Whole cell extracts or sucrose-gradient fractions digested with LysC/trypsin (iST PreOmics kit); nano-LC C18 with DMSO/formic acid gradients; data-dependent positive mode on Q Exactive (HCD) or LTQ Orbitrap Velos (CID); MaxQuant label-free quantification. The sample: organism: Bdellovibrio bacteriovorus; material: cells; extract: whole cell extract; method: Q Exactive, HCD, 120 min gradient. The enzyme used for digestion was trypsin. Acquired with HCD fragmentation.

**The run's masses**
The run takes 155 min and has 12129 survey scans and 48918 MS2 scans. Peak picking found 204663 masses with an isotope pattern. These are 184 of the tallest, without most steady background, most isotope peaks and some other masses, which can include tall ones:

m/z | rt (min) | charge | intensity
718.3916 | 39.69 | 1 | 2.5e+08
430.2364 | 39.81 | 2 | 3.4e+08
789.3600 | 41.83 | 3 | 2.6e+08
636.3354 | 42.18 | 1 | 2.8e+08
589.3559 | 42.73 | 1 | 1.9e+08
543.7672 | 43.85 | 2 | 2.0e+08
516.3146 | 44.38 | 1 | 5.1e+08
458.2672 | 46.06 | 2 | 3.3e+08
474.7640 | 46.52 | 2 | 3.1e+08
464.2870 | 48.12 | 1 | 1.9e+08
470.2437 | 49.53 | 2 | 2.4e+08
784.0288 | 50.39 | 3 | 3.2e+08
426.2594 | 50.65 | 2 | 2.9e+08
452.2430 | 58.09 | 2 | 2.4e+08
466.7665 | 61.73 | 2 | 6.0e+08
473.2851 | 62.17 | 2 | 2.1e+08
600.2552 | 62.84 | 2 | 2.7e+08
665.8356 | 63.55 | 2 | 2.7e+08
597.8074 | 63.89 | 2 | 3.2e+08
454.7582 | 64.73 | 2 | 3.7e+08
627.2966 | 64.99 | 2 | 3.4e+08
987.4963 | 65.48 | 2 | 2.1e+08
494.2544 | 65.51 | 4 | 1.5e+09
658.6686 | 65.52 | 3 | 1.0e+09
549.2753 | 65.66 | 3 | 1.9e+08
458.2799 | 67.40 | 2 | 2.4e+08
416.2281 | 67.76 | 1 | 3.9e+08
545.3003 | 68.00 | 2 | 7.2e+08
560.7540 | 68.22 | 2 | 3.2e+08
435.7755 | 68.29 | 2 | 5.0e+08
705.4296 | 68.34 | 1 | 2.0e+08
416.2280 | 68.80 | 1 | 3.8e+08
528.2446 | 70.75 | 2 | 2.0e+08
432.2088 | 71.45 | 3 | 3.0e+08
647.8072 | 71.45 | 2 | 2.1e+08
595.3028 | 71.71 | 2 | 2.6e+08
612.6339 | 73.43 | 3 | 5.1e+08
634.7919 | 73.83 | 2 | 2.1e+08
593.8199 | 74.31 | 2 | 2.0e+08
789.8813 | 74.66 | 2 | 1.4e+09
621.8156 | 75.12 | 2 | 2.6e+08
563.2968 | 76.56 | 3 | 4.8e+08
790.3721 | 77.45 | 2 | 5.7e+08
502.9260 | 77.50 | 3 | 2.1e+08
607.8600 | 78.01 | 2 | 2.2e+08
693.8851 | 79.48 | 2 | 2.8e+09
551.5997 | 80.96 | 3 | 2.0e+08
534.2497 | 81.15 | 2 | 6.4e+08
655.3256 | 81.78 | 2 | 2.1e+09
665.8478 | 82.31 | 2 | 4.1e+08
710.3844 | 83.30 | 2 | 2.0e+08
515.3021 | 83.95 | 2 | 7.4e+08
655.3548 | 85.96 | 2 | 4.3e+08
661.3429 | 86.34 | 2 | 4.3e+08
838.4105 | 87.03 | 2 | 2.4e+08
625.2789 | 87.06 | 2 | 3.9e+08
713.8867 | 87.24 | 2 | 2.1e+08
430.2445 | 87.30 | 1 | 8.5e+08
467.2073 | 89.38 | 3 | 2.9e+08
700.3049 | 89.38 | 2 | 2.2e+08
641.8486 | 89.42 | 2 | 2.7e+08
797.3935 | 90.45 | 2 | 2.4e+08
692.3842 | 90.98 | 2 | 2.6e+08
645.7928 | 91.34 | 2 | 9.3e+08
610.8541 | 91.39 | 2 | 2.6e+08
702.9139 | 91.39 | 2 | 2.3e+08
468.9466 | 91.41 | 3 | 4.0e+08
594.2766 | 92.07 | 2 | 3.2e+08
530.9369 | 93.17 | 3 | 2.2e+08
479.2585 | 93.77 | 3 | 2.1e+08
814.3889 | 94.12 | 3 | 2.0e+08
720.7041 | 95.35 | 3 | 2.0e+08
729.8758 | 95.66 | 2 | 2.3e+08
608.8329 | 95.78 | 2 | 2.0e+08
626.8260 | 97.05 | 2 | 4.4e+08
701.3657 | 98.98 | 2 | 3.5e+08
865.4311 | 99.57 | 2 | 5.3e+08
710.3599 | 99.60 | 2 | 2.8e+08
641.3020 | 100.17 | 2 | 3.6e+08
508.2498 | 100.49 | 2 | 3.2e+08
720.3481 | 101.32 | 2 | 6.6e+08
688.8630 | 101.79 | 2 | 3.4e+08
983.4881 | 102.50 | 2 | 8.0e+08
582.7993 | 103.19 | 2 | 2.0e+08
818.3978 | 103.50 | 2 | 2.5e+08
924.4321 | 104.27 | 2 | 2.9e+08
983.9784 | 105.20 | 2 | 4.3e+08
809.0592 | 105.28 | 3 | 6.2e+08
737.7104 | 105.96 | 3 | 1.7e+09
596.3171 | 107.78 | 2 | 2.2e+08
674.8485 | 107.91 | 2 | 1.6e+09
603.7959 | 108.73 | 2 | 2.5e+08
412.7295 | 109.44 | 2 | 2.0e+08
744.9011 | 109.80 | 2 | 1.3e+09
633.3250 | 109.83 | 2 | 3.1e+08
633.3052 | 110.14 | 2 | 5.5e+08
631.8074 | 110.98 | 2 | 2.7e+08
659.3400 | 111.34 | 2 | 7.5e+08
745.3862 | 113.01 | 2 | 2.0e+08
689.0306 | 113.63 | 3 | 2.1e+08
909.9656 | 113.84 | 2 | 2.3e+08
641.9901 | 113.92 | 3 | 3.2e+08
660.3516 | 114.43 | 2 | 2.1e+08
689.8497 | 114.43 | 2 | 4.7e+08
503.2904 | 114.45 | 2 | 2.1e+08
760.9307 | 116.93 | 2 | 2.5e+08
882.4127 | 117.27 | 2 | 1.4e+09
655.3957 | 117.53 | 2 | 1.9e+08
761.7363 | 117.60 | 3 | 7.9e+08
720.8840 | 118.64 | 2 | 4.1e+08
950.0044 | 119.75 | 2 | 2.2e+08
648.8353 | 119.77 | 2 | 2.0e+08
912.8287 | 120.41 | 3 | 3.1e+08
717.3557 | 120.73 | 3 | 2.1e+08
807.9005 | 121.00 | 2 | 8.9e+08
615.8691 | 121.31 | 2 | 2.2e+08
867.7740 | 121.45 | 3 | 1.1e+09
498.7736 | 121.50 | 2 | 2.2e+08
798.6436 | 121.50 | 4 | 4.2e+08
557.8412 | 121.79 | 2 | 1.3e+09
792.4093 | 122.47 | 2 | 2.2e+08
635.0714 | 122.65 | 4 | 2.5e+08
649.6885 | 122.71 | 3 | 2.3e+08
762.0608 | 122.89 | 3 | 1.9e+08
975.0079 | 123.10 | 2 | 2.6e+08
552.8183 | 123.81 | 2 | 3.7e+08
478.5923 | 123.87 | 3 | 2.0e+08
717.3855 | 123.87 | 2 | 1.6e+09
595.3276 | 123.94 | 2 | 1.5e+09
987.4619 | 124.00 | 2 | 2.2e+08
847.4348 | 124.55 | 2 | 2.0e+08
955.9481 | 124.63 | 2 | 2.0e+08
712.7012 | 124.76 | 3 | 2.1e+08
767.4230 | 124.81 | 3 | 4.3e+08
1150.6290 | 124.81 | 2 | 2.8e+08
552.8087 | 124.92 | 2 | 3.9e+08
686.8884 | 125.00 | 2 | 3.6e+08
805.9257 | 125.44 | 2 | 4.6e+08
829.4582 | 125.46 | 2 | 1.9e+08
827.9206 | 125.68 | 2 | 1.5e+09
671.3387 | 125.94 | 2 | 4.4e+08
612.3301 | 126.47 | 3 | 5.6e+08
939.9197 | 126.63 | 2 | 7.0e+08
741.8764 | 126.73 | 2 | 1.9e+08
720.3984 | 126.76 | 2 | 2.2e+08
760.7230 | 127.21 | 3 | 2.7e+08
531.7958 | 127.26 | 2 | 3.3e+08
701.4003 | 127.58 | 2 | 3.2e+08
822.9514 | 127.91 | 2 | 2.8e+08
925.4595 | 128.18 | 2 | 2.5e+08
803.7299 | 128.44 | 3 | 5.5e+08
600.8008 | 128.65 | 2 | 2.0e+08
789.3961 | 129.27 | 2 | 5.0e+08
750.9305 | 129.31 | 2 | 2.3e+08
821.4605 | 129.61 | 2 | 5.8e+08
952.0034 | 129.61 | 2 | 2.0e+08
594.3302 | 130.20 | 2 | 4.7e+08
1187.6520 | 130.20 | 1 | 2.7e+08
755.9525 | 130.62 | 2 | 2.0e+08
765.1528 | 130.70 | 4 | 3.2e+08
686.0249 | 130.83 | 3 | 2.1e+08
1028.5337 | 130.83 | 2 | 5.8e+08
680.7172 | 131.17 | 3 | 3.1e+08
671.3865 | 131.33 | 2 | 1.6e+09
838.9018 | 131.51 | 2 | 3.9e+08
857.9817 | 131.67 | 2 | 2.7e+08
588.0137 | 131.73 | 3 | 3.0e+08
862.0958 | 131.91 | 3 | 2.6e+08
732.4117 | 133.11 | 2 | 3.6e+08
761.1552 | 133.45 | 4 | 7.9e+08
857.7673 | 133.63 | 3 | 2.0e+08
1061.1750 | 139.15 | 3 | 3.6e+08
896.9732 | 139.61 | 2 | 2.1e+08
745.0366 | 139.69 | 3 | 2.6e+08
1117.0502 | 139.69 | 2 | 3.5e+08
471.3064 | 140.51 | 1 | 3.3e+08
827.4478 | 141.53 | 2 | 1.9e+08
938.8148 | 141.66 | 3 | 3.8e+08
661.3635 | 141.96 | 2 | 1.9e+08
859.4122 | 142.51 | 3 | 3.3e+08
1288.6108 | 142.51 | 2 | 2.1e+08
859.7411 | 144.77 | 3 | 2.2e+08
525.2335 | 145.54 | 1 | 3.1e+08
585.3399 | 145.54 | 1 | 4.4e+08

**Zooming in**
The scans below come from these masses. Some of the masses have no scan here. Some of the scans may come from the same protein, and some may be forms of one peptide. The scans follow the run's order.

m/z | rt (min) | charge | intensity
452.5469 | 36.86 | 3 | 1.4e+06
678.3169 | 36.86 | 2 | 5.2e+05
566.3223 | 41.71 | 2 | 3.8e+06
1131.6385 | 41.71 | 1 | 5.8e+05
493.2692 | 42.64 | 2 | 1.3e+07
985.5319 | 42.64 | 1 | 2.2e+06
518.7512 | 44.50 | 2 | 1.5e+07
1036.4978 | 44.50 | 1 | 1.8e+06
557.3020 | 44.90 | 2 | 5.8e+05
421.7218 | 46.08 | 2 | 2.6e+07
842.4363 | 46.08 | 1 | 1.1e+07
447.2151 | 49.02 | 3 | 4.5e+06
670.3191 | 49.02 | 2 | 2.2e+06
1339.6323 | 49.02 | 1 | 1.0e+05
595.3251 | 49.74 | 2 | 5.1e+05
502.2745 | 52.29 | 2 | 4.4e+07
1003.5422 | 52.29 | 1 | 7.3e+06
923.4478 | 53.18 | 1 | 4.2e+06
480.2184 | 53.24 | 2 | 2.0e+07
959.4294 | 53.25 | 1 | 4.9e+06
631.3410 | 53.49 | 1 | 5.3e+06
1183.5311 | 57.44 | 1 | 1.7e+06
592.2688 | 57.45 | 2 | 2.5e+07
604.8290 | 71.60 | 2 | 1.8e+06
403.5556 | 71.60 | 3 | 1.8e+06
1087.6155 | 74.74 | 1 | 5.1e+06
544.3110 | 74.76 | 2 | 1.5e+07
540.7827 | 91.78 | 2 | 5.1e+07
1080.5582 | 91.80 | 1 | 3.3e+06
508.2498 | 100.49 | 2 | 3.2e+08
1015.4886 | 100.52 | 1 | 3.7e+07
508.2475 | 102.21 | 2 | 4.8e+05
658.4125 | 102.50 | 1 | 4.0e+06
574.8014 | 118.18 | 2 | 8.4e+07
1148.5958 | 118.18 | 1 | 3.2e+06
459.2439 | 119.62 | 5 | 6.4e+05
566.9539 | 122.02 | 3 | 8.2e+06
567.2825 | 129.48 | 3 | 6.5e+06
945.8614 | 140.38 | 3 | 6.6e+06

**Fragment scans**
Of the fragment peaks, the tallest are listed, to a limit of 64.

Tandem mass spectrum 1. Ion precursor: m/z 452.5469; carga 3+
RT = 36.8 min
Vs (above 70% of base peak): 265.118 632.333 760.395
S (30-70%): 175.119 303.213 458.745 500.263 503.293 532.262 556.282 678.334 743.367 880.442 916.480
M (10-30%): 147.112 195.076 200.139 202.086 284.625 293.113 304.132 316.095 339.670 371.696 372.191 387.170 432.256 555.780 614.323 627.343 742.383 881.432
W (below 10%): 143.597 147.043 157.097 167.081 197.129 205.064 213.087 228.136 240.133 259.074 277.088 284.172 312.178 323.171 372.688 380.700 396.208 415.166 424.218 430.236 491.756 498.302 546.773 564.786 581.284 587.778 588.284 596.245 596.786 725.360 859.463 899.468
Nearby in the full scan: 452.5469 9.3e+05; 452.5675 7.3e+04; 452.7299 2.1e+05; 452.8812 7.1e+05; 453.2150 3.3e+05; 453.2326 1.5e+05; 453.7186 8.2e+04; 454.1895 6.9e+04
Fragment annotation: 175.119 is y1, 303.213 is y2, 432.256 is y3, 503.293 is y4, 632.333 is y5, 760.395 is y6, 380.700 is y6^2, 859.463 is y7, 430.236 is y7^2, 916.480 is y8, 458.745 is y8^2, 532.262 is y9^2, 596.786 is y10^2, 293.113 is b2, 143.597 is y2-NH3^2, 614.323 is y5-H2O, 742.383 is y6-H2O, 743.367 is y6-NH3, 371.696 is y6-H2O^2, 372.191 is y6-NH3^2, 500.263 is y9-CH4SO^2, 564.786 is y10-CH4SO^2, 587.778 is y10-H2O^2, 265.118 is a2, 157.097 is int. GV, 200.139 is int. VQ-CO, 205.064 is int. M(ox)G, 228.136 is int. VQ, 304.132 is int. M(ox)GV, 588.284 is y10-H2O^2 isotope
First choice: YEM(ox)GVQEAEKR
Confidence: 0.99

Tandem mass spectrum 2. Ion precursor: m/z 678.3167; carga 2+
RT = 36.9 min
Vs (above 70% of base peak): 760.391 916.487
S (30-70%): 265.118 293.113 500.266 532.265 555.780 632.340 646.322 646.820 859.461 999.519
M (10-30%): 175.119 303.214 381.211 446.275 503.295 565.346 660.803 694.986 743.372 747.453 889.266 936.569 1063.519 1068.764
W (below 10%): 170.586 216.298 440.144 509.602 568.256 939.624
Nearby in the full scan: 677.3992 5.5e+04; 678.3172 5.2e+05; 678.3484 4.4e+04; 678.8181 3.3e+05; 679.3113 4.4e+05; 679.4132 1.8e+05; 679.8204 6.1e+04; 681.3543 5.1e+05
The same neutral mass as scan 1, in a different charge state and at about the same time. The peaks in common include that scan's y1, y2, y4, y5, y6, y7, y8 and y9^2.
Fragment annotation: 175.119 is y1, 303.214 is y2, 503.295 is y4, 632.340 is y5, 760.391 is y6, 859.461 is y7, 916.487 is y8, 1063.519 is y9, 532.265 is y9^2, 293.113 is b2, 440.144 is b3, 743.372 is y6-NH3, 999.519 is y9-CH4SO, 500.266 is y9-CH4SO^2, 265.118 is a2
First choice: YEM(ox)GVQEAEKR
Confidence: 0.99

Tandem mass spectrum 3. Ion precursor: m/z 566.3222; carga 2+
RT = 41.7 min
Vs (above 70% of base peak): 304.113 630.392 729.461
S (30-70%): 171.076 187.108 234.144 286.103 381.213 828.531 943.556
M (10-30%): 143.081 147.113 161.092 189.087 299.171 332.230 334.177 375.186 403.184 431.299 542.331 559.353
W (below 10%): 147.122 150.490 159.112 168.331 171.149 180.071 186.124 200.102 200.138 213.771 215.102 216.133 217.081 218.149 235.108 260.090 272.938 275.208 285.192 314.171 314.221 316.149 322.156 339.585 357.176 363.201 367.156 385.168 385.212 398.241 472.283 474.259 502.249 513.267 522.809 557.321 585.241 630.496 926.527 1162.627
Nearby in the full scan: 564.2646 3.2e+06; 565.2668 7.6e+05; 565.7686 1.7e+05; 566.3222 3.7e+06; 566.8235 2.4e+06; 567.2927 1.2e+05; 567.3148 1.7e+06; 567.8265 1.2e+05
Fragment annotation: 147.113 is y1, 275.208 is y2, 332.230 is y3, 431.299 is y4, 559.353 is y5, 630.392 is y6, 729.461 is y7, 828.531 is y8, 943.556 is y9, 472.283 is y9^2, 522.809 is y10^2, 189.087 is b2, 304.113 is b3, 403.184 is b4, 502.249 is b5, 314.221 is y3-H2O, 542.331 is y5-NH3, 926.527 is y9-NH3, 171.076 is b2-H2O, 286.103 is b3-H2O, 385.168 is b4-H2O, 161.092 is a2, 375.186 is a4, 474.259 is a5, 557.321 is parent-H2O^2, 186.124 is int. GK, 187.108 is int. DV-CO, 200.102 is int. AQ, 215.102 is int. DV, 217.081 is int. TD, 285.192 is int. VGK, 299.171 is int. VAQ, 314.171 is int. DVV, 316.149 is int. TDV, 398.241 is int. VVAQ
First choice: STDVVAQVGKK
Confidence: 0.99

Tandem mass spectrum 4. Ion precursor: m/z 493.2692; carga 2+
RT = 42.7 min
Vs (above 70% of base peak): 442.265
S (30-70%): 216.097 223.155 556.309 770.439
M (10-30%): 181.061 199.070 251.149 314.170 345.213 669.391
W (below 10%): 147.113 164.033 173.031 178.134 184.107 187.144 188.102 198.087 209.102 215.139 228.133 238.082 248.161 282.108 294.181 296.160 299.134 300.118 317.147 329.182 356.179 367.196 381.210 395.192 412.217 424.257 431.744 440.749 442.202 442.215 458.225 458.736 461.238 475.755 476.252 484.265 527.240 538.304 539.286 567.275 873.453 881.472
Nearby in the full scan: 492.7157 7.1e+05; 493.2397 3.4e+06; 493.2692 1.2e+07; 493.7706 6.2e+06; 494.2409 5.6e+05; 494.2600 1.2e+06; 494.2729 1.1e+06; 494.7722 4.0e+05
Fragment annotation: 147.113 is y1, 248.161 is y2, 345.213 is y3, 442.265 is y4, 556.309 is y5, 669.391 is y6, 770.439 is y7, 216.097 is b2, 317.147 is b3, 424.257 is y4-H2O, 539.286 is y5-NH3, 881.472 is y8-NH3, 440.749 is y8-H2O^2, 198.087 is b2-H2O, 199.070 is b2-NH3, 299.134 is b3-H2O, 300.118 is b3-NH3, 412.217 is b4-H2O, 527.240 is b5-NH3, 188.102 is a2, 484.265 is parent-H2O^2, 187.144 is int. TI-CO, 215.139 is int. TI, 228.133 is int. IN, 296.160 is int. PPT, 329.182 is int. TIN
First choice: SQTINPPTK
Confidence: 0.99

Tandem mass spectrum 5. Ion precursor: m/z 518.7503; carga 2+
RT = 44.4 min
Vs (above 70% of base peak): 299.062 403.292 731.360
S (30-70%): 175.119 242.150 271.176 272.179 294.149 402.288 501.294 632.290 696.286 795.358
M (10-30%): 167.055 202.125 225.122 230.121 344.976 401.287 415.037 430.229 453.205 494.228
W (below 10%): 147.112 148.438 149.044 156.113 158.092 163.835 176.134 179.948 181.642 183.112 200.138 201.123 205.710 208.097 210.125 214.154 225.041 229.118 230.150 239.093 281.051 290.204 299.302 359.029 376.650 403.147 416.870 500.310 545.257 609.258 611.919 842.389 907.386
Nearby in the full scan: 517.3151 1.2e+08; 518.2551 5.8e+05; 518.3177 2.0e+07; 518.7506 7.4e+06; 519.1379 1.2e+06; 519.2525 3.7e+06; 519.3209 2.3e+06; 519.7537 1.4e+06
Fragment annotation: 147.112 is y1, 294.149 is y2, 494.228 is y4, 609.258 is y5, 696.286 is y6, 795.358 is y7, 242.150 is b2, 230.150 is y2-CH4SO, 430.229 is y4-CH4SO, 545.257 is y5-CH4SO, 632.290 is y6-CH4SO, 731.360 is y7-CH4SO, 453.205 is y8-H2O^2, 225.122 is b2-NH3, 214.154 is a2, 403.147 is int. SDAE
First choice: IQVSDAEM(ox)K
Confidence: 0.99

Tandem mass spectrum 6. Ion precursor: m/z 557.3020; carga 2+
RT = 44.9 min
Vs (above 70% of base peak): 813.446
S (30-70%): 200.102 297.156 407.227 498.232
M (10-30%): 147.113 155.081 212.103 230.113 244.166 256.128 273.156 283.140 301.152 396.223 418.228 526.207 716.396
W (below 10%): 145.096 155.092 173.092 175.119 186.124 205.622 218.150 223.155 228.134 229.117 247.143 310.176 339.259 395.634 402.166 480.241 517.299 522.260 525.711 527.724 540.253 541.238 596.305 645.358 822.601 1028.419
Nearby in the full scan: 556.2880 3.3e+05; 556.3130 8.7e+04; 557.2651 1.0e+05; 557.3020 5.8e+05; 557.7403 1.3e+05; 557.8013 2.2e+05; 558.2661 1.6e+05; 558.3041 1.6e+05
Fragment annotation: 147.113 is y1, 218.150 is y2, 418.228 is y4, 517.299 is y5, 645.358 is y6, 716.396 is y7, 813.446 is y8, 407.227 is y8^2, 200.102 is b3, 301.152 is b4, 283.140 is b4-H2O, 273.156 is a4, 145.096 is int. AT-CO, 155.081 is int. AT-H2O, 173.092 is int. AT, 212.103 is int. GAT-H2O, 228.134 is int. QV, 230.113 is int. GAT, 297.156 is int. PAQ, 396.223 is int. PAQV, 596.305 is int. PAQVAE
First choice: AGATPAQVAEAK
Confidence: 0.90

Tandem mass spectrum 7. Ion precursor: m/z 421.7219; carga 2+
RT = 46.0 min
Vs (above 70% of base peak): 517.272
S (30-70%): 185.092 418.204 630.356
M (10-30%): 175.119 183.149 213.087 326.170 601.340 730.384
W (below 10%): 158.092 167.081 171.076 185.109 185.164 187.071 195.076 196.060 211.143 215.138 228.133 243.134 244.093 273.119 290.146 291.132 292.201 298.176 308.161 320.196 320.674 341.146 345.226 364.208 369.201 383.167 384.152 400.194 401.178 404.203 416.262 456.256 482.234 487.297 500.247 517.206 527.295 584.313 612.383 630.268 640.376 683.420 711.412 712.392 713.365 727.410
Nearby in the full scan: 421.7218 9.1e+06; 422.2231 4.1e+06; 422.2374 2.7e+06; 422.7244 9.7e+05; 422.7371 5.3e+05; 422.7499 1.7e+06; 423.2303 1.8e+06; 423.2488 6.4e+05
Fragment annotation: 175.119 is y1, 290.146 is y2, 418.204 is y3, 517.272 is y4, 630.356 is y5, 727.410 is y6, 364.208 is y6^2, 213.087 is b2, 326.170 is b3, 158.092 is y1-NH3, 273.119 is y2-NH3, 400.194 is y3-H2O, 401.178 is y3-NH3, 500.247 is y4-NH3, 195.076 is b2-H2O, 308.161 is b3-H2O, 185.092 is a2, 298.176 is a3, 183.149 is int. PI-CO, 211.143 is int. PI, 228.133 is int. VQ, 244.093 is int. QD
First choice: DPIVQDR
Confidence: 0.99

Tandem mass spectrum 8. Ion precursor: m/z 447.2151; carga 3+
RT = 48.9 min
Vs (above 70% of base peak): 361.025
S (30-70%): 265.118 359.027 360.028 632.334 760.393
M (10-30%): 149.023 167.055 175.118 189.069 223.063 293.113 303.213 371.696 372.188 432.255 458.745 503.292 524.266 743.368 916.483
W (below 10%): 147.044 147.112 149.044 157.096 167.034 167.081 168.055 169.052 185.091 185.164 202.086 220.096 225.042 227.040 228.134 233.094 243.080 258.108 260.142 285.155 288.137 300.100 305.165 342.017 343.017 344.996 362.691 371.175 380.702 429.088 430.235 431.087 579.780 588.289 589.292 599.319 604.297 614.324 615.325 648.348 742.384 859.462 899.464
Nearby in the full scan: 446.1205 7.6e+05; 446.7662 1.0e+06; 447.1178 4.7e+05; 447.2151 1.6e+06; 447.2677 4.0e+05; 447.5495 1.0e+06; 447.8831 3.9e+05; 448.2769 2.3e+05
Against scan 2, the neutral mass is about 16.00 Da lighter. Recurring here: that scan's b2, y1, y2, y4, y5, y6, y7 and y8. Moved by the same mass, divided by the ion's charge: that scan's y9^2 to 524.266.
Fragment annotation: 175.118 is y1, 303.213 is y2, 432.255 is y3, 503.292 is y4, 632.334 is y5, 760.393 is y6, 380.702 is y6^2, 859.462 is y7, 430.235 is y7^2, 916.483 is y8, 458.745 is y8^2, 524.266 is y9^2, 293.113 is b2, 614.324 is y5-H2O, 742.384 is y6-H2O, 743.368 is y6-NH3, 371.696 is y6-H2O^2, 372.188 is y6-NH3^2, 899.464 is y8-NH3, 579.780 is y10-H2O^2, 265.118 is a2, 157.096 is int. GV, 189.069 is int. MG, 228.134 is int. VQ, 258.108 is int. QE, 285.155 is int. GVQ, 288.137 is int. MGV
First choice: YEMGVQEAEKR
Confidence: 0.99

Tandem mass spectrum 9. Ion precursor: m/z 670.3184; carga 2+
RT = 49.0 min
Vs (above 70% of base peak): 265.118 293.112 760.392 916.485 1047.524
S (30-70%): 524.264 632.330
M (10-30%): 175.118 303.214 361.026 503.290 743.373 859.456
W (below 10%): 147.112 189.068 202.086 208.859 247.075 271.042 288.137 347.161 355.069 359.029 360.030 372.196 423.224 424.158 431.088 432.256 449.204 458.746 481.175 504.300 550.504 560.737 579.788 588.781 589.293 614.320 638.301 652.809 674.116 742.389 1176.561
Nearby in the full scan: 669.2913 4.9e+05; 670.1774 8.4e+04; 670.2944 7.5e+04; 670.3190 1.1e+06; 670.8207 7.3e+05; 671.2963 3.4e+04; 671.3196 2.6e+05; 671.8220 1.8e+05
Same neutral mass as scan 8, in a different charge state and at about the same time. The peaks in common include scan 8's y3, y4, y5, y6, y7, y8, y8^2 and y9^2.
Fragment annotation: 175.118 is y1, 303.214 is y2, 432.256 is y3, 503.290 is y4, 632.330 is y5, 760.392 is y6, 859.456 is y7, 916.485 is y8, 458.746 is y8^2, 1047.524 is y9, 524.264 is y9^2, 1176.561 is y10, 588.781 is y10^2, 293.112 is b2, 424.158 is b3, 481.175 is b4, 614.320 is y5-H2O, 742.389 is y6-H2O, 743.373 is y6-NH3, 579.788 is y10-H2O^2, 265.118 is a2, 189.068 is int. MG, 288.137 is int. MGV
First choice: YEMGVQEAEKR
Confidence: 0.99

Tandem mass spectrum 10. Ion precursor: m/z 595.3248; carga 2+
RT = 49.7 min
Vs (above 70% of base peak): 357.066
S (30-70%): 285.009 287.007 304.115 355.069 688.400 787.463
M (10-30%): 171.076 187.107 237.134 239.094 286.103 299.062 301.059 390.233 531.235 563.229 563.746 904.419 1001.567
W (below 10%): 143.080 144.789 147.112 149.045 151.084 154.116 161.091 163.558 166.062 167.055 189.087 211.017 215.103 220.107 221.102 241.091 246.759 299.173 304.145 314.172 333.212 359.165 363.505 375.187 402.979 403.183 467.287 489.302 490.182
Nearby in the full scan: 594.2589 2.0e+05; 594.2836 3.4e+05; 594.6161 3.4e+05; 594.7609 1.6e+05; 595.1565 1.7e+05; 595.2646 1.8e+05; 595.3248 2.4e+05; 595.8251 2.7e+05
Relative to scan 3, this peptide measures about 58.01 Da heavier. Shared peaks include that scan's b2, b3, b4 and y1. Shifted by that mass: scan 3's y2 to 333.212, y3 to 390.233, y4 to 489.302, y6 to 688.400, y7 to 787.463.
Fragment annotation: 147.112 is y1, 333.212 is y2, 390.233 is y3, 489.302 is y4, 688.400 is y6, 787.463 is y7, 1001.567 is y9, 189.087 is b2, 304.115 is b3, 403.183 is b4, 171.076 is b2-H2O, 286.103 is b3-H2O, 161.091 is a2, 375.187 is a4, 299.173 is int. VAQ, 314.172 is int. DVV
First choice: STDVVAQVGK(cm)K
Confidence: 0.70
Lower-ranked matches: STDVVAQVGKK(cm), 0.05

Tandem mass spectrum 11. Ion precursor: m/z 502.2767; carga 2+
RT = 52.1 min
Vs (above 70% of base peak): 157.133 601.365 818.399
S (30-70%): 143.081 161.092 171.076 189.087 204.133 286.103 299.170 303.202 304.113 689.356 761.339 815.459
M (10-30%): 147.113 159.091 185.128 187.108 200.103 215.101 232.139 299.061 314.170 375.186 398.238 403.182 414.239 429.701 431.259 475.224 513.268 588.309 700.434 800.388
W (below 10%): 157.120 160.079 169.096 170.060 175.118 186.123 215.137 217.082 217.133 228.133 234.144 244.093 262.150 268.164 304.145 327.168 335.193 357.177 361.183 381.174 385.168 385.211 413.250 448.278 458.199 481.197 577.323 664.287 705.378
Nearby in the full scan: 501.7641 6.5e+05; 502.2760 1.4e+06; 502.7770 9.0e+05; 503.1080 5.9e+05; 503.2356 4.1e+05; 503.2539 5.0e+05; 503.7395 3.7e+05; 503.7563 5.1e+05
Against scan 3, this peptide measures about 128.09 Da lighter. Recurring here: that scan's b2, b3, b4 and y1. Moved by the same mass: that scan's y3 to 204.133 (y2 here), y4 to 303.202 (y3 here), y5 to 431.259 (y4 here), y7 to 601.365 (y6 here), y8 to 700.434 (y7 here).
Fragment annotation: 147.113 is y1, 204.133 is y2, 303.202 is y3, 431.259 is y4, 601.365 is y6, 700.434 is y7, 815.459 is y8, 189.087 is b2, 304.113 is b3, 403.182 is b4, 186.123 is y2-H2O, 187.108 is y2-NH3, 413.250 is y4-H2O, 171.076 is b2-H2O, 286.103 is b3-H2O, 385.168 is b4-H2O, 161.092 is a2, 375.186 is a4, 200.103 is int. AQ, 215.101 is int. DV, 217.082 is int. TD, 228.133 is int. QV, 299.170 is int. VAQ, 314.170 is int. DVV, 398.238 is int. VVAQ
First choice: STDVVAQVGK
Confidence: 0.99

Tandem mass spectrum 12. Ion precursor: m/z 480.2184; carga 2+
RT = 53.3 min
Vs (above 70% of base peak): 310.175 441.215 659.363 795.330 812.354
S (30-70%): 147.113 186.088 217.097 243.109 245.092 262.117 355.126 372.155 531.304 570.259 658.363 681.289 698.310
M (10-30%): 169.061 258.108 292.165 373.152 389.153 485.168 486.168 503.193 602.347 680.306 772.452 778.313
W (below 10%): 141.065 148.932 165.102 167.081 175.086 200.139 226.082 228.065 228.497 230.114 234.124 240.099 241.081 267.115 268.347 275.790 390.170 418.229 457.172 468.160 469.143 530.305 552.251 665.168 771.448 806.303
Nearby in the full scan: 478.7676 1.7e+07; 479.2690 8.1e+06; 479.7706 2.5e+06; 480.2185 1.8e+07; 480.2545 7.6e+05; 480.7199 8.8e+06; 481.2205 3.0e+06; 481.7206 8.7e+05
Fragment annotation: 147.113 is y1, 310.175 is y2, 441.215 is y3, 570.259 is y4, 698.310 is y5, 812.354 is y6, 262.117 is b2, 390.170 is b3, 292.165 is y2-H2O, 552.251 is y4-H2O, 680.306 is y5-H2O, 681.289 is y5-NH3, 795.330 is y6-NH3, 245.092 is b2-NH3, 373.152 is b3-NH3, 234.124 is a2, 230.114 is int. QE-CO, 240.099 is int. QE-H2O, 243.109 is int. NQ, 258.108 is int. QE, 503.193 is int. NQEM
First choice: FNQEMYK
Confidence: 0.99

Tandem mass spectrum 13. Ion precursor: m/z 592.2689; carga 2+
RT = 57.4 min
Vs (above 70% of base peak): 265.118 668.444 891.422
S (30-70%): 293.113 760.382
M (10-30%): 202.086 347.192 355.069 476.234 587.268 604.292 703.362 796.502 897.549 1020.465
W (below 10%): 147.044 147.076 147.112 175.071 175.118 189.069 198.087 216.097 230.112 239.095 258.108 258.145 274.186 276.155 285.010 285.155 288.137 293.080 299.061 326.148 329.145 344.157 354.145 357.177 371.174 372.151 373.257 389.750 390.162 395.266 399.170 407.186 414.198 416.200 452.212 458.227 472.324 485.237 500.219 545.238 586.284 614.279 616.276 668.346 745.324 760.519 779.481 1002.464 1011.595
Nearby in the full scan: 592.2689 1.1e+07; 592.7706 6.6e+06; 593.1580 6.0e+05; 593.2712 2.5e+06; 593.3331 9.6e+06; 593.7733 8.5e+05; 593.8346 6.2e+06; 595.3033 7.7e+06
Relative to scan 9, the neutral mass is about 156.10 Da lighter. The peaks in common include scan 9's b2. Moved by the same mass: that scan's y2 to 147.112 (y1 here), y3 to 276.155 (y2 here), y4 to 347.192 (y3 here), y5 to 476.234 (y4 here), y6 to 604.292 (y5 here).
Fragment annotation: 147.112 is y1, 276.155 is y2, 347.192 is y3, 476.234 is y4, 604.292 is y5, 703.362 is y6, 760.382 is y7, 891.422 is y8, 1020.465 is y9, 293.113 is b2, 258.145 is y2-H2O, 458.227 is y4-H2O, 586.284 is y5-H2O, 587.268 is y5-NH3, 265.118 is a2, 189.069 is int. MG, 230.112 is int. QE-CO, 258.108 is int. QE, 285.155 is int. GVQ, 288.137 is int. MGV, 329.145 is int. QEA, 357.177 is int. VQE, 414.198 is int. GVQE
First choice: YEMGVQEAEK
Confidence: 0.99

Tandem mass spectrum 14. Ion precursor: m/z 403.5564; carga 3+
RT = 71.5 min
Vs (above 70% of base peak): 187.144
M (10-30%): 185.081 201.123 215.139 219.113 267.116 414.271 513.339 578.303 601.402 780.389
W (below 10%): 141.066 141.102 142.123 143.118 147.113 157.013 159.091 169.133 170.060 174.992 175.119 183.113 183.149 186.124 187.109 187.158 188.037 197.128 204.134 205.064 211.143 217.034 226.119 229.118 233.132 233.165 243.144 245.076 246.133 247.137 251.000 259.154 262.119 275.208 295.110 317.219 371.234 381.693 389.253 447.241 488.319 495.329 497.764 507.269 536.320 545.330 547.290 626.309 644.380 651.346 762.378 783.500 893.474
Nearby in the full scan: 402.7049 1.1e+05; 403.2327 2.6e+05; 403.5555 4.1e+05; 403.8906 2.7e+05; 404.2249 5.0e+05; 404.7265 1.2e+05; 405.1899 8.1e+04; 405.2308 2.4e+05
Fragment annotation: 147.113 is y1, 275.208 is y2, 389.253 is y3, 536.320 is y4, 651.346 is y5, 780.389 is y6, 893.474 is y7, 447.241 is y7^2, 497.764 is y8^2, 215.139 is b2, 762.378 is y6-H2O, 381.693 is y6-H2O^2, 197.128 is b2-H2O, 187.144 is a2
First choice: TITLEDFNKK
Confidence: 0.99
Further peaks fit a co-eluting peptide: YMVPIGK/2 at m/z 404.23, with 204.134 is y2, 295.110 is b2, 317.219 is y3, 414.271 is y4, 513.339 is y5, 644.380 is y6

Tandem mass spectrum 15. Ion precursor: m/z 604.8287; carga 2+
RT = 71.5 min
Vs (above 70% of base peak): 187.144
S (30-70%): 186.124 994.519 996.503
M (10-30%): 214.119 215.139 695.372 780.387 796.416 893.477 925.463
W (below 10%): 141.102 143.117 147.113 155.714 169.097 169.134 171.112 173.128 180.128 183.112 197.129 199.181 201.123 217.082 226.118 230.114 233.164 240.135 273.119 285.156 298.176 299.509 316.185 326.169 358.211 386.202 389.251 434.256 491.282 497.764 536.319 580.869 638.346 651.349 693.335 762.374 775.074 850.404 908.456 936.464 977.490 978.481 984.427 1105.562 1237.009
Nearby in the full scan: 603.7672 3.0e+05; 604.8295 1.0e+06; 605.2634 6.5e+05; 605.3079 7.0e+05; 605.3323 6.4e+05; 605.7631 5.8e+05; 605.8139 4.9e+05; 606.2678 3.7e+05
The same neutral mass as scan 14, in a different charge state and at about the same time. The peaks in common include scan 14's b2, y1, y3, y4, y5, y6, y7 and y8^2.
Fragment annotation: 147.113 is y1, 389.251 is y3, 536.319 is y4, 651.349 is y5, 780.387 is y6, 893.477 is y7, 994.519 is y8, 497.764 is y8^2, 215.139 is b2, 316.185 is b3, 762.374 is y6-H2O, 977.490 is y8-NH3, 197.129 is b2-H2O, 298.176 is b3-H2O, 187.144 is a2
First choice: TITLEDFNKK
Confidence: 0.99
Further peaks fit a co-eluting peptide: NVAETGFGSSLK/2 at m/z 605.31, with 214.119 is b2, 285.156 is b3, 491.282 is y5, 638.346 is y6, 695.372 is y7, 796.416 is y8, 925.463 is y9, 996.503 is y10

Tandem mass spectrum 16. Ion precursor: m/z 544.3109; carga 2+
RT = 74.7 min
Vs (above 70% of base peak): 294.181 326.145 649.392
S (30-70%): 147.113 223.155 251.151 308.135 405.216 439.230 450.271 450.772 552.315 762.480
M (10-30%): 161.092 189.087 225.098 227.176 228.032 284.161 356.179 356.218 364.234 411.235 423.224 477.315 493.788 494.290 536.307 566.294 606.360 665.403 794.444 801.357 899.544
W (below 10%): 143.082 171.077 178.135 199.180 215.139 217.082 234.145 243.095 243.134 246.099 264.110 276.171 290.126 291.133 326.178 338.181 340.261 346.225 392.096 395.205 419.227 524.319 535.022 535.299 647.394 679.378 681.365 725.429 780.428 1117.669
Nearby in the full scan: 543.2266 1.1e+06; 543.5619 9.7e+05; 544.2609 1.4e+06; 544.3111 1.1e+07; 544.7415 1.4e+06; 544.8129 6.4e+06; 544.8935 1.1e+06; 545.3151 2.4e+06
Fragment annotation: 147.113 is y1, 294.181 is y2, 423.224 is y3, 536.307 is y4, 649.392 is y5, 762.480 is y6, 899.544 is y7, 450.271 is y7^2, 493.788 is y8^2, 189.087 is b2, 326.145 is b3, 439.230 is b4, 552.315 is b5, 665.403 is b6, 794.444 is b7, 276.171 is y2-H2O, 405.216 is y3-H2O, 171.077 is b2-H2O, 308.135 is b3-H2O, 647.394 is b6-H2O, 161.092 is a2, 411.235 is a4, 524.319 is a5, 199.180 is int. IL-CO, 215.139 is int. IE-CO, 223.155 is int. HI-CO, 225.098 is int. SH, 227.176 is int. IL, 243.134 is int. IE, 251.151 is int. HI, 338.181 is int. SHI, 340.261 is int. ILI, 356.218 is int. LIE, 364.234 is int. HIL, 450.772 is y7^2 isotope, 494.290 is y8^2 isotope
First choice: TSHILIEFK
Confidence: 0.99

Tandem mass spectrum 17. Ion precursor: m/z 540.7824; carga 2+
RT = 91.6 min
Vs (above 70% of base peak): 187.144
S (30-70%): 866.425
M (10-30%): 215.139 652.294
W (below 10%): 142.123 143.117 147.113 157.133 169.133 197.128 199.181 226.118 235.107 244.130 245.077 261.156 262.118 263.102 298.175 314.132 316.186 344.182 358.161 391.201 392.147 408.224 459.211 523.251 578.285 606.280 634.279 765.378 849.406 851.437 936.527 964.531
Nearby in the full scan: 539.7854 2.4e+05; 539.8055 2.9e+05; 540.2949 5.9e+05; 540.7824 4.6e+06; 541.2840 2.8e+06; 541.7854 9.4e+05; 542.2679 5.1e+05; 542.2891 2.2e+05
Against scan 15, this peptide measures about 128.09 Da lighter. Recurring here: that scan's b2, b3 and y1. Moved by the same mass: scan 15's y3 to 261.156 (y2 here), y4 to 408.224 (y3 here), y5 to 523.251 (y4 here), y6 to 652.294 (y5 here), y7 to 765.378 (y6 here).
Fragment annotation: 147.113 is y1, 261.156 is y2, 408.224 is y3, 523.251 is y4, 652.294 is y5, 765.378 is y6, 866.425 is y7, 215.139 is b2, 316.186 is b3, 244.130 is y2-NH3, 391.201 is y3-NH3, 634.279 is y5-H2O, 849.406 is y7-NH3, 197.128 is b2-H2O, 298.175 is b3-H2O, 187.144 is a2, 235.107 is int. DF-CO, 245.077 is int. ED, 262.118 is int. FN, 263.102 is int. DF, 344.182 is int. TLE, 358.161 is int. LED, 392.147 is int. EDF, 459.211 is int. TLED
First choice: TITLEDFNK
Confidence: 0.99

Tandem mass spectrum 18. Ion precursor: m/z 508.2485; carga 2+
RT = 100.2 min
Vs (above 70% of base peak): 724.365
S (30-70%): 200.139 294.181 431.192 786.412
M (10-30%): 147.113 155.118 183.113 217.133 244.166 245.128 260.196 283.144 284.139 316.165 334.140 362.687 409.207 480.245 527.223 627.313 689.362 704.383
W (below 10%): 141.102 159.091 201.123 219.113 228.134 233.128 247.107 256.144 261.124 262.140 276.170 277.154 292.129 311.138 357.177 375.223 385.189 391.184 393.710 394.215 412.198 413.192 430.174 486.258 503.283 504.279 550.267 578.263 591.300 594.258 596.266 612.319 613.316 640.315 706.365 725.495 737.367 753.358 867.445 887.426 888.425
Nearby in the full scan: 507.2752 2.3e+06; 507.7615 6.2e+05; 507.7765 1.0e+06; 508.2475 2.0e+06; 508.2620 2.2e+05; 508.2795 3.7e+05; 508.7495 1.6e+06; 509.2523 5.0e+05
Fragment annotation: 147.113 is y1, 294.181 is y2, 409.207 is y3, 480.245 is y4, 627.313 is y5, 724.365 is y6, 362.687 is y6^2, 887.426 is y7, 292.129 is b3, 276.170 is y2-H2O, 277.154 is y2-NH3, 316.165 is int. PFA, 334.140 is int. FAD, 431.192 is int. PFAD, 578.263 is int. PFADF
First choice: GAYPFADFK
Confidence: 0.99

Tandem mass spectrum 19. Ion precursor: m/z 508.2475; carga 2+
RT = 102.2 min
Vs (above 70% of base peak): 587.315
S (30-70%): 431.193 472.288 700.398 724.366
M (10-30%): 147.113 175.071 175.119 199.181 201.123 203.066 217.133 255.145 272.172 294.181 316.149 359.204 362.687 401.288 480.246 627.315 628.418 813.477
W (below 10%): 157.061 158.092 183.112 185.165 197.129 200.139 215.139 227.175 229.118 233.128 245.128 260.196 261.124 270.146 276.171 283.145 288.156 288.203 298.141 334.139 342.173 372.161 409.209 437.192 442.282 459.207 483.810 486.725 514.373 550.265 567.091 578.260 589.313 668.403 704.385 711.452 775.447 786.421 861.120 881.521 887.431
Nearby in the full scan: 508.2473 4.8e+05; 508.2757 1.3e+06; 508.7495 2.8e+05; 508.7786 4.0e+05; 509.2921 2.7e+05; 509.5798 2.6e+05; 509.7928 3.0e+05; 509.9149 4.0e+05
Same precursor as scan 18, but 2 min later. The peaks in common include scan 18's y1, y2, y3, y4, y5, y6, y6^2 and y7.
Fragment annotation: 147.113 is y1, 294.181 is y2, 409.209 is y3, 480.246 is y4, 627.315 is y5, 724.366 is y6, 362.687 is y6^2, 887.431 is y7, 276.171 is y2-H2O
First choice: GAYPFADFK
Confidence: 0.99

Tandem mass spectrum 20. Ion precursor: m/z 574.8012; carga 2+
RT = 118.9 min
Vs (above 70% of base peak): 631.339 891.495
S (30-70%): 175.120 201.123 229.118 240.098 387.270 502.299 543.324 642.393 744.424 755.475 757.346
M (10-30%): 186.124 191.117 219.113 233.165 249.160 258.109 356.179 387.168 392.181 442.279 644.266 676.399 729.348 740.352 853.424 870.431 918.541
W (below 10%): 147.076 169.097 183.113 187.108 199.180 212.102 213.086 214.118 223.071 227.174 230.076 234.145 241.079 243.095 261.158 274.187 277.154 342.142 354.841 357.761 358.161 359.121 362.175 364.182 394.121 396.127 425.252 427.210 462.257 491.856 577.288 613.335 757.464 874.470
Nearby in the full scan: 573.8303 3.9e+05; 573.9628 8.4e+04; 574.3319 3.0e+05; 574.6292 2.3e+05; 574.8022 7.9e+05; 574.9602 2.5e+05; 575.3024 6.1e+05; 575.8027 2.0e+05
Fragment annotation: 175.120 is y1, 274.187 is y2, 387.270 is y3, 502.299 is y4, 631.339 is y5, 744.424 is y6, 891.495 is y7, 258.109 is b2, 613.335 is y5-H2O, 874.470 is y7-NH3, 240.098 is b2-H2O, 241.079 is b2-NH3, 387.168 is b3-H2O, 233.165 is int. FL-CO, 261.158 is int. FL, 358.161 is int. LED
First choice: EQFLEDLVR
Confidence: 0.99
Further peaks fit a co-eluting peptide: DLYLVTPGIR/2 at m/z 573.83, with 229.118 is b2, 392.181 is b3, 442.279 is y4, 543.324 is y5, 642.393 is y6, 755.475 is y7, 918.541 is y8

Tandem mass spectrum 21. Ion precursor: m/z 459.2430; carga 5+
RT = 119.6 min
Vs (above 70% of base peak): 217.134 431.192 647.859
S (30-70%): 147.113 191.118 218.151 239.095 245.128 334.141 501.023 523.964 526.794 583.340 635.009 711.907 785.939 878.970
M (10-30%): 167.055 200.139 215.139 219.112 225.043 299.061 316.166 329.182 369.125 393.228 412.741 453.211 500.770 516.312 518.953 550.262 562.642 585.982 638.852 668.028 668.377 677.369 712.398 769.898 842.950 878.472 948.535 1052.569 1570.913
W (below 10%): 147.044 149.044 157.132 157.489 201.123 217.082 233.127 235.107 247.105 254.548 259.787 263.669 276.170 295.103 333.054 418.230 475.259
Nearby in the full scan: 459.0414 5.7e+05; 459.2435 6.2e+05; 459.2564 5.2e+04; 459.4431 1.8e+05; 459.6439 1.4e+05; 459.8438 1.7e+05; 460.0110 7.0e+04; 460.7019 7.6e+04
Fragment annotation: 147.113 is y1, 218.151 is y2, 418.230 is y4, 668.377 is y6, 412.741 is y7^2, 526.794 is y9^2, 583.340 is y10^2, 647.859 is y11^2, 711.907 is y12^2, 523.964 is y13^3, 842.950 is y14^2, 878.472 is y15^2, 585.982 is y15^3, 635.009 is y16^3, 200.139 is y2-H2O, 201.123 is y2-NH3, 329.182 is y3-H2O, 638.852 is y11-H2O^2, 191.118 is int. FA-CO, 217.134 is int. PF-CO, 219.112 is int. FA, 235.107 is int. AY, 245.128 is int. PF, 276.170 is int. FK, 316.166 is int. PFA, 334.141 is int. FAD, 431.192 is int. PFAD, 878.970 is y15^2 isotope
First choice: GAYPFADFKEIIDRHLAEAK with an M+1 precursor
Confidence: 0.99

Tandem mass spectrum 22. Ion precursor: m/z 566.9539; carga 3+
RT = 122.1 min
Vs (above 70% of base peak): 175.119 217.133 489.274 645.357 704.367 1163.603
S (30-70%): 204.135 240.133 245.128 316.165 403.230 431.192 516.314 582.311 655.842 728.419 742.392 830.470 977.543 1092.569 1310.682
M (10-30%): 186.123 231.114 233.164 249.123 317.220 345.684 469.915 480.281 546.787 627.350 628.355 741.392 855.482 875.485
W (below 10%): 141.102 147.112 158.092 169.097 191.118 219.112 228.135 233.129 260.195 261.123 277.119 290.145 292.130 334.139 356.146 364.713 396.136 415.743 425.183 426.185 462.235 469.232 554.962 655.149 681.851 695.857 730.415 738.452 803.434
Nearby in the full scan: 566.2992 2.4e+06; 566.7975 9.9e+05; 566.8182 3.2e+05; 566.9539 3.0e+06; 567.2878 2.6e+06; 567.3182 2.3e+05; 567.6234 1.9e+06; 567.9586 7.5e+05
Relative to scan 18, the neutral mass is about 683.36 Da heavier. The peaks in common include that scan's b3. Shifted by that mass: scan 18's y1 to 830.470 (y6 here), y2 to 977.543 (y7 here), y3 to 1092.569 (y8 here), y4 to 1163.603 (y9 here), y5 to 1310.682 (y10 here).
Fragment annotation: 175.119 is y1, 290.145 is y2, 403.230 is y3, 516.314 is y4, 645.357 is y5, 830.470 is y6, 415.743 is y6^2, 977.543 is y7, 489.274 is y7^2, 1092.569 is y8, 546.787 is y8^2, 1163.603 is y9, 582.311 is y9^2, 1310.682 is y10, 655.842 is y10^2, 704.367 is y11^2, 469.915 is y11^3, 292.130 is b3, 158.092 is y1-NH3, 627.350 is y5-H2O, 695.857 is y11-NH3^2, 191.118 is int. FA-CO, 217.133 is int. PF-CO, 219.112 is int. FA, 233.129 is int. YP-CO, 245.128 is int. PF, 261.123 is int. YP, 316.165 is int. PFA, 334.139 is int. FAD, 431.192 is int. PFAD, 462.235 is int. FK(cam)E
First choice: GAYPFADFK(cam)EIIDR
Confidence: 0.90

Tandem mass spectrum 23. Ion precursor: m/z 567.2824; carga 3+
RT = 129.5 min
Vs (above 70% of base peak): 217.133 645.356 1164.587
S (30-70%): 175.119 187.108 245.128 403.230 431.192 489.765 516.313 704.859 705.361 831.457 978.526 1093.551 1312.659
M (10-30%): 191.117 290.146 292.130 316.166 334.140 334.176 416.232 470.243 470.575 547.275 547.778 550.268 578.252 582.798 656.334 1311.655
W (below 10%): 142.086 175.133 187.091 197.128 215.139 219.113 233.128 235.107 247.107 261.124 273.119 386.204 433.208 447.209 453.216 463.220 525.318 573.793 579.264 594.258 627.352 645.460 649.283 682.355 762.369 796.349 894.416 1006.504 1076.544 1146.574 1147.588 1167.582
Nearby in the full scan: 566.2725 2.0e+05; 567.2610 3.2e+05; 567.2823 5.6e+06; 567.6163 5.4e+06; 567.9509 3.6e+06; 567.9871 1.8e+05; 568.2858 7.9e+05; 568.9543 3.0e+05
Compared with scan 22, this peptide measures about 0.99 Da heavier. Recurring here: that scan's b3, y1, y2, y3, y4 and y5. Shifted by that mass, divided by the ion's charge: scan 22's y6 to 831.457, y6^2 to 416.232, y7 to 978.526, y7^2 to 489.765, y8 to 1093.551.
Fragment annotation: 175.119 is y1, 290.146 is y2, 403.230 is y3, 516.313 is y4, 645.356 is y5, 831.457 is y6, 416.232 is y6^2, 978.526 is y7, 489.765 is y7^2, 1093.551 is y8, 547.275 is y8^2, 1164.587 is y9, 582.798 is y9^2, 1311.655 is y10, 656.334 is y10^2, 704.859 is y11^2, 470.243 is y11^3, 292.130 is b3, 273.119 is y2-NH3, 386.204 is y3-NH3, 627.352 is y5-H2O, 1146.574 is y9-H2O, 573.793 is y9-H2O^2, 191.117 is int. FA-CO, 217.133 is int. PF-CO, 219.113 is int. FA, 233.128 is int. YP-CO, 235.107 is int. AY, 245.128 is int. PF, 261.124 is int. YP, 316.166 is int. PFA, 334.140 is int. FAD, 334.176 is int. FK(cm), 431.192 is int. PFAD, 463.220 is int. FK(cm)E, 470.575 is y11^3 isotope, 547.778 is y8^2 isotope, 705.361 is y11^2 isotope, 1312.659 is y10 isotope
First choice: GAYPFADFK(cm)EIIDR
Confidence: 0.75

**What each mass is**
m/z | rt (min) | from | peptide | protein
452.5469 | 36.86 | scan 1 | YEM(ox)GVQEAEKR | ppiD
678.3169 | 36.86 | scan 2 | YEM(ox)GVQEAEKR | ppiD
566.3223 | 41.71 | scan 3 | STDVVAQVGKK | ppiD
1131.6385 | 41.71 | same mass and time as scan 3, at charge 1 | STDVVAQVGKK | ppiD
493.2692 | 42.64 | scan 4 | SQTINPPTK | ppiD
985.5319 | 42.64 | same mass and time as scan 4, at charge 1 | SQTINPPTK | ppiD
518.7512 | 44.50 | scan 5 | IQVSDAEM(ox)K | ppiD
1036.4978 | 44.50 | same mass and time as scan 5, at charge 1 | IQVSDAEM(ox)K | ppiD
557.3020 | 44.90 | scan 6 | AGATPAQVAEAK | ppiD
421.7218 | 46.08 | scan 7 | DPIVQDR | ppiD
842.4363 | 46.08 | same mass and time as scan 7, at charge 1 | DPIVQDR | ppiD
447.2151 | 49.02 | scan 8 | YEMGVQEAEKR | ppiD
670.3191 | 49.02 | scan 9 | YEMGVQEAEKR | ppiD
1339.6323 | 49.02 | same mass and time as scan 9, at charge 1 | YEMGVQEAEKR | ppiD
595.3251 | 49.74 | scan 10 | STDVVAQVGK(cm)K (uncertain) | ppiD, if the peptide is right
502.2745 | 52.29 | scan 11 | STDVVAQVGK | ppiD
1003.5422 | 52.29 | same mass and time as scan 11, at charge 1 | STDVVAQVGK | ppiD
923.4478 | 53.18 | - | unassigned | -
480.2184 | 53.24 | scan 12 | FNQEMYK | ppiD
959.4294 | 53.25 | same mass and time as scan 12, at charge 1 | FNQEMYK | ppiD
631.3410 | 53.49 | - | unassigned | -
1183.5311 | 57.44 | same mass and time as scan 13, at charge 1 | YEMGVQEAEK | ppiD
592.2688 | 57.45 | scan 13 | YEMGVQEAEK | ppiD
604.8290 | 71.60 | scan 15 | TITLEDFNKK | ppiD
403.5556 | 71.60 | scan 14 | TITLEDFNKK | ppiD
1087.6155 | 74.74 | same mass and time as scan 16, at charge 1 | TSHILIEFK | ppiD
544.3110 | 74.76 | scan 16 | TSHILIEFK | ppiD
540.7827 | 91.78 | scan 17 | TITLEDFNK | ppiD
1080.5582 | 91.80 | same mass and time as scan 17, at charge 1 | TITLEDFNK | ppiD
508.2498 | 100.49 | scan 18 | GAYPFADFK | Disulfide interchange protein (Q6MPQ8)
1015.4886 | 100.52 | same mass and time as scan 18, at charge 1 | GAYPFADFK | Disulfide interchange protein (Q6MPQ8)
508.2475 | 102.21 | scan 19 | GAYPFADFK | Disulfide interchange protein (Q6MPQ8)
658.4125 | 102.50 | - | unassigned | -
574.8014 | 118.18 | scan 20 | EQFLEDLVR | ppiD
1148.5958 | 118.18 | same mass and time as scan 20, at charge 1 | EQFLEDLVR | ppiD
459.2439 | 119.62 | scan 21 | GAYPFADFKEIIDRHLAEAK with an M+1 precursor | Disulfide interchange protein (Q6MPQ8)
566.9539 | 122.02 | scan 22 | GAYPFADFK(cam)EIIDR | Disulfide interchange protein (Q6MPQ8)
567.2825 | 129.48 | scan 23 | GAYPFADFK(cm)EIIDR (uncertain) | Disulfide interchange protein (Q6MPQ8), if the peptide is right
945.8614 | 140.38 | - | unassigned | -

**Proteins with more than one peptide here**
- Scans 1, 2, 3, 4, 5, 6, 7, 8, 9, 11, 12, 13, 14, 15, 16, 17 and 20: 13 peptides of peptidylprolyl isomerase (ppiD, Q6MRQ5). These scans cover residues 20-40, 46-74, 79-92, 106-114 and 125-145 of its 269 residues. Scan 10 may belong here too.
- Scans 18, 19, 21 and 22: 3 peptides of Disulfide interchange protein (Bd0789, Q6MPQ8). These scans cover residues 241-260 of its 260 residues. Scan 23 may belong here too.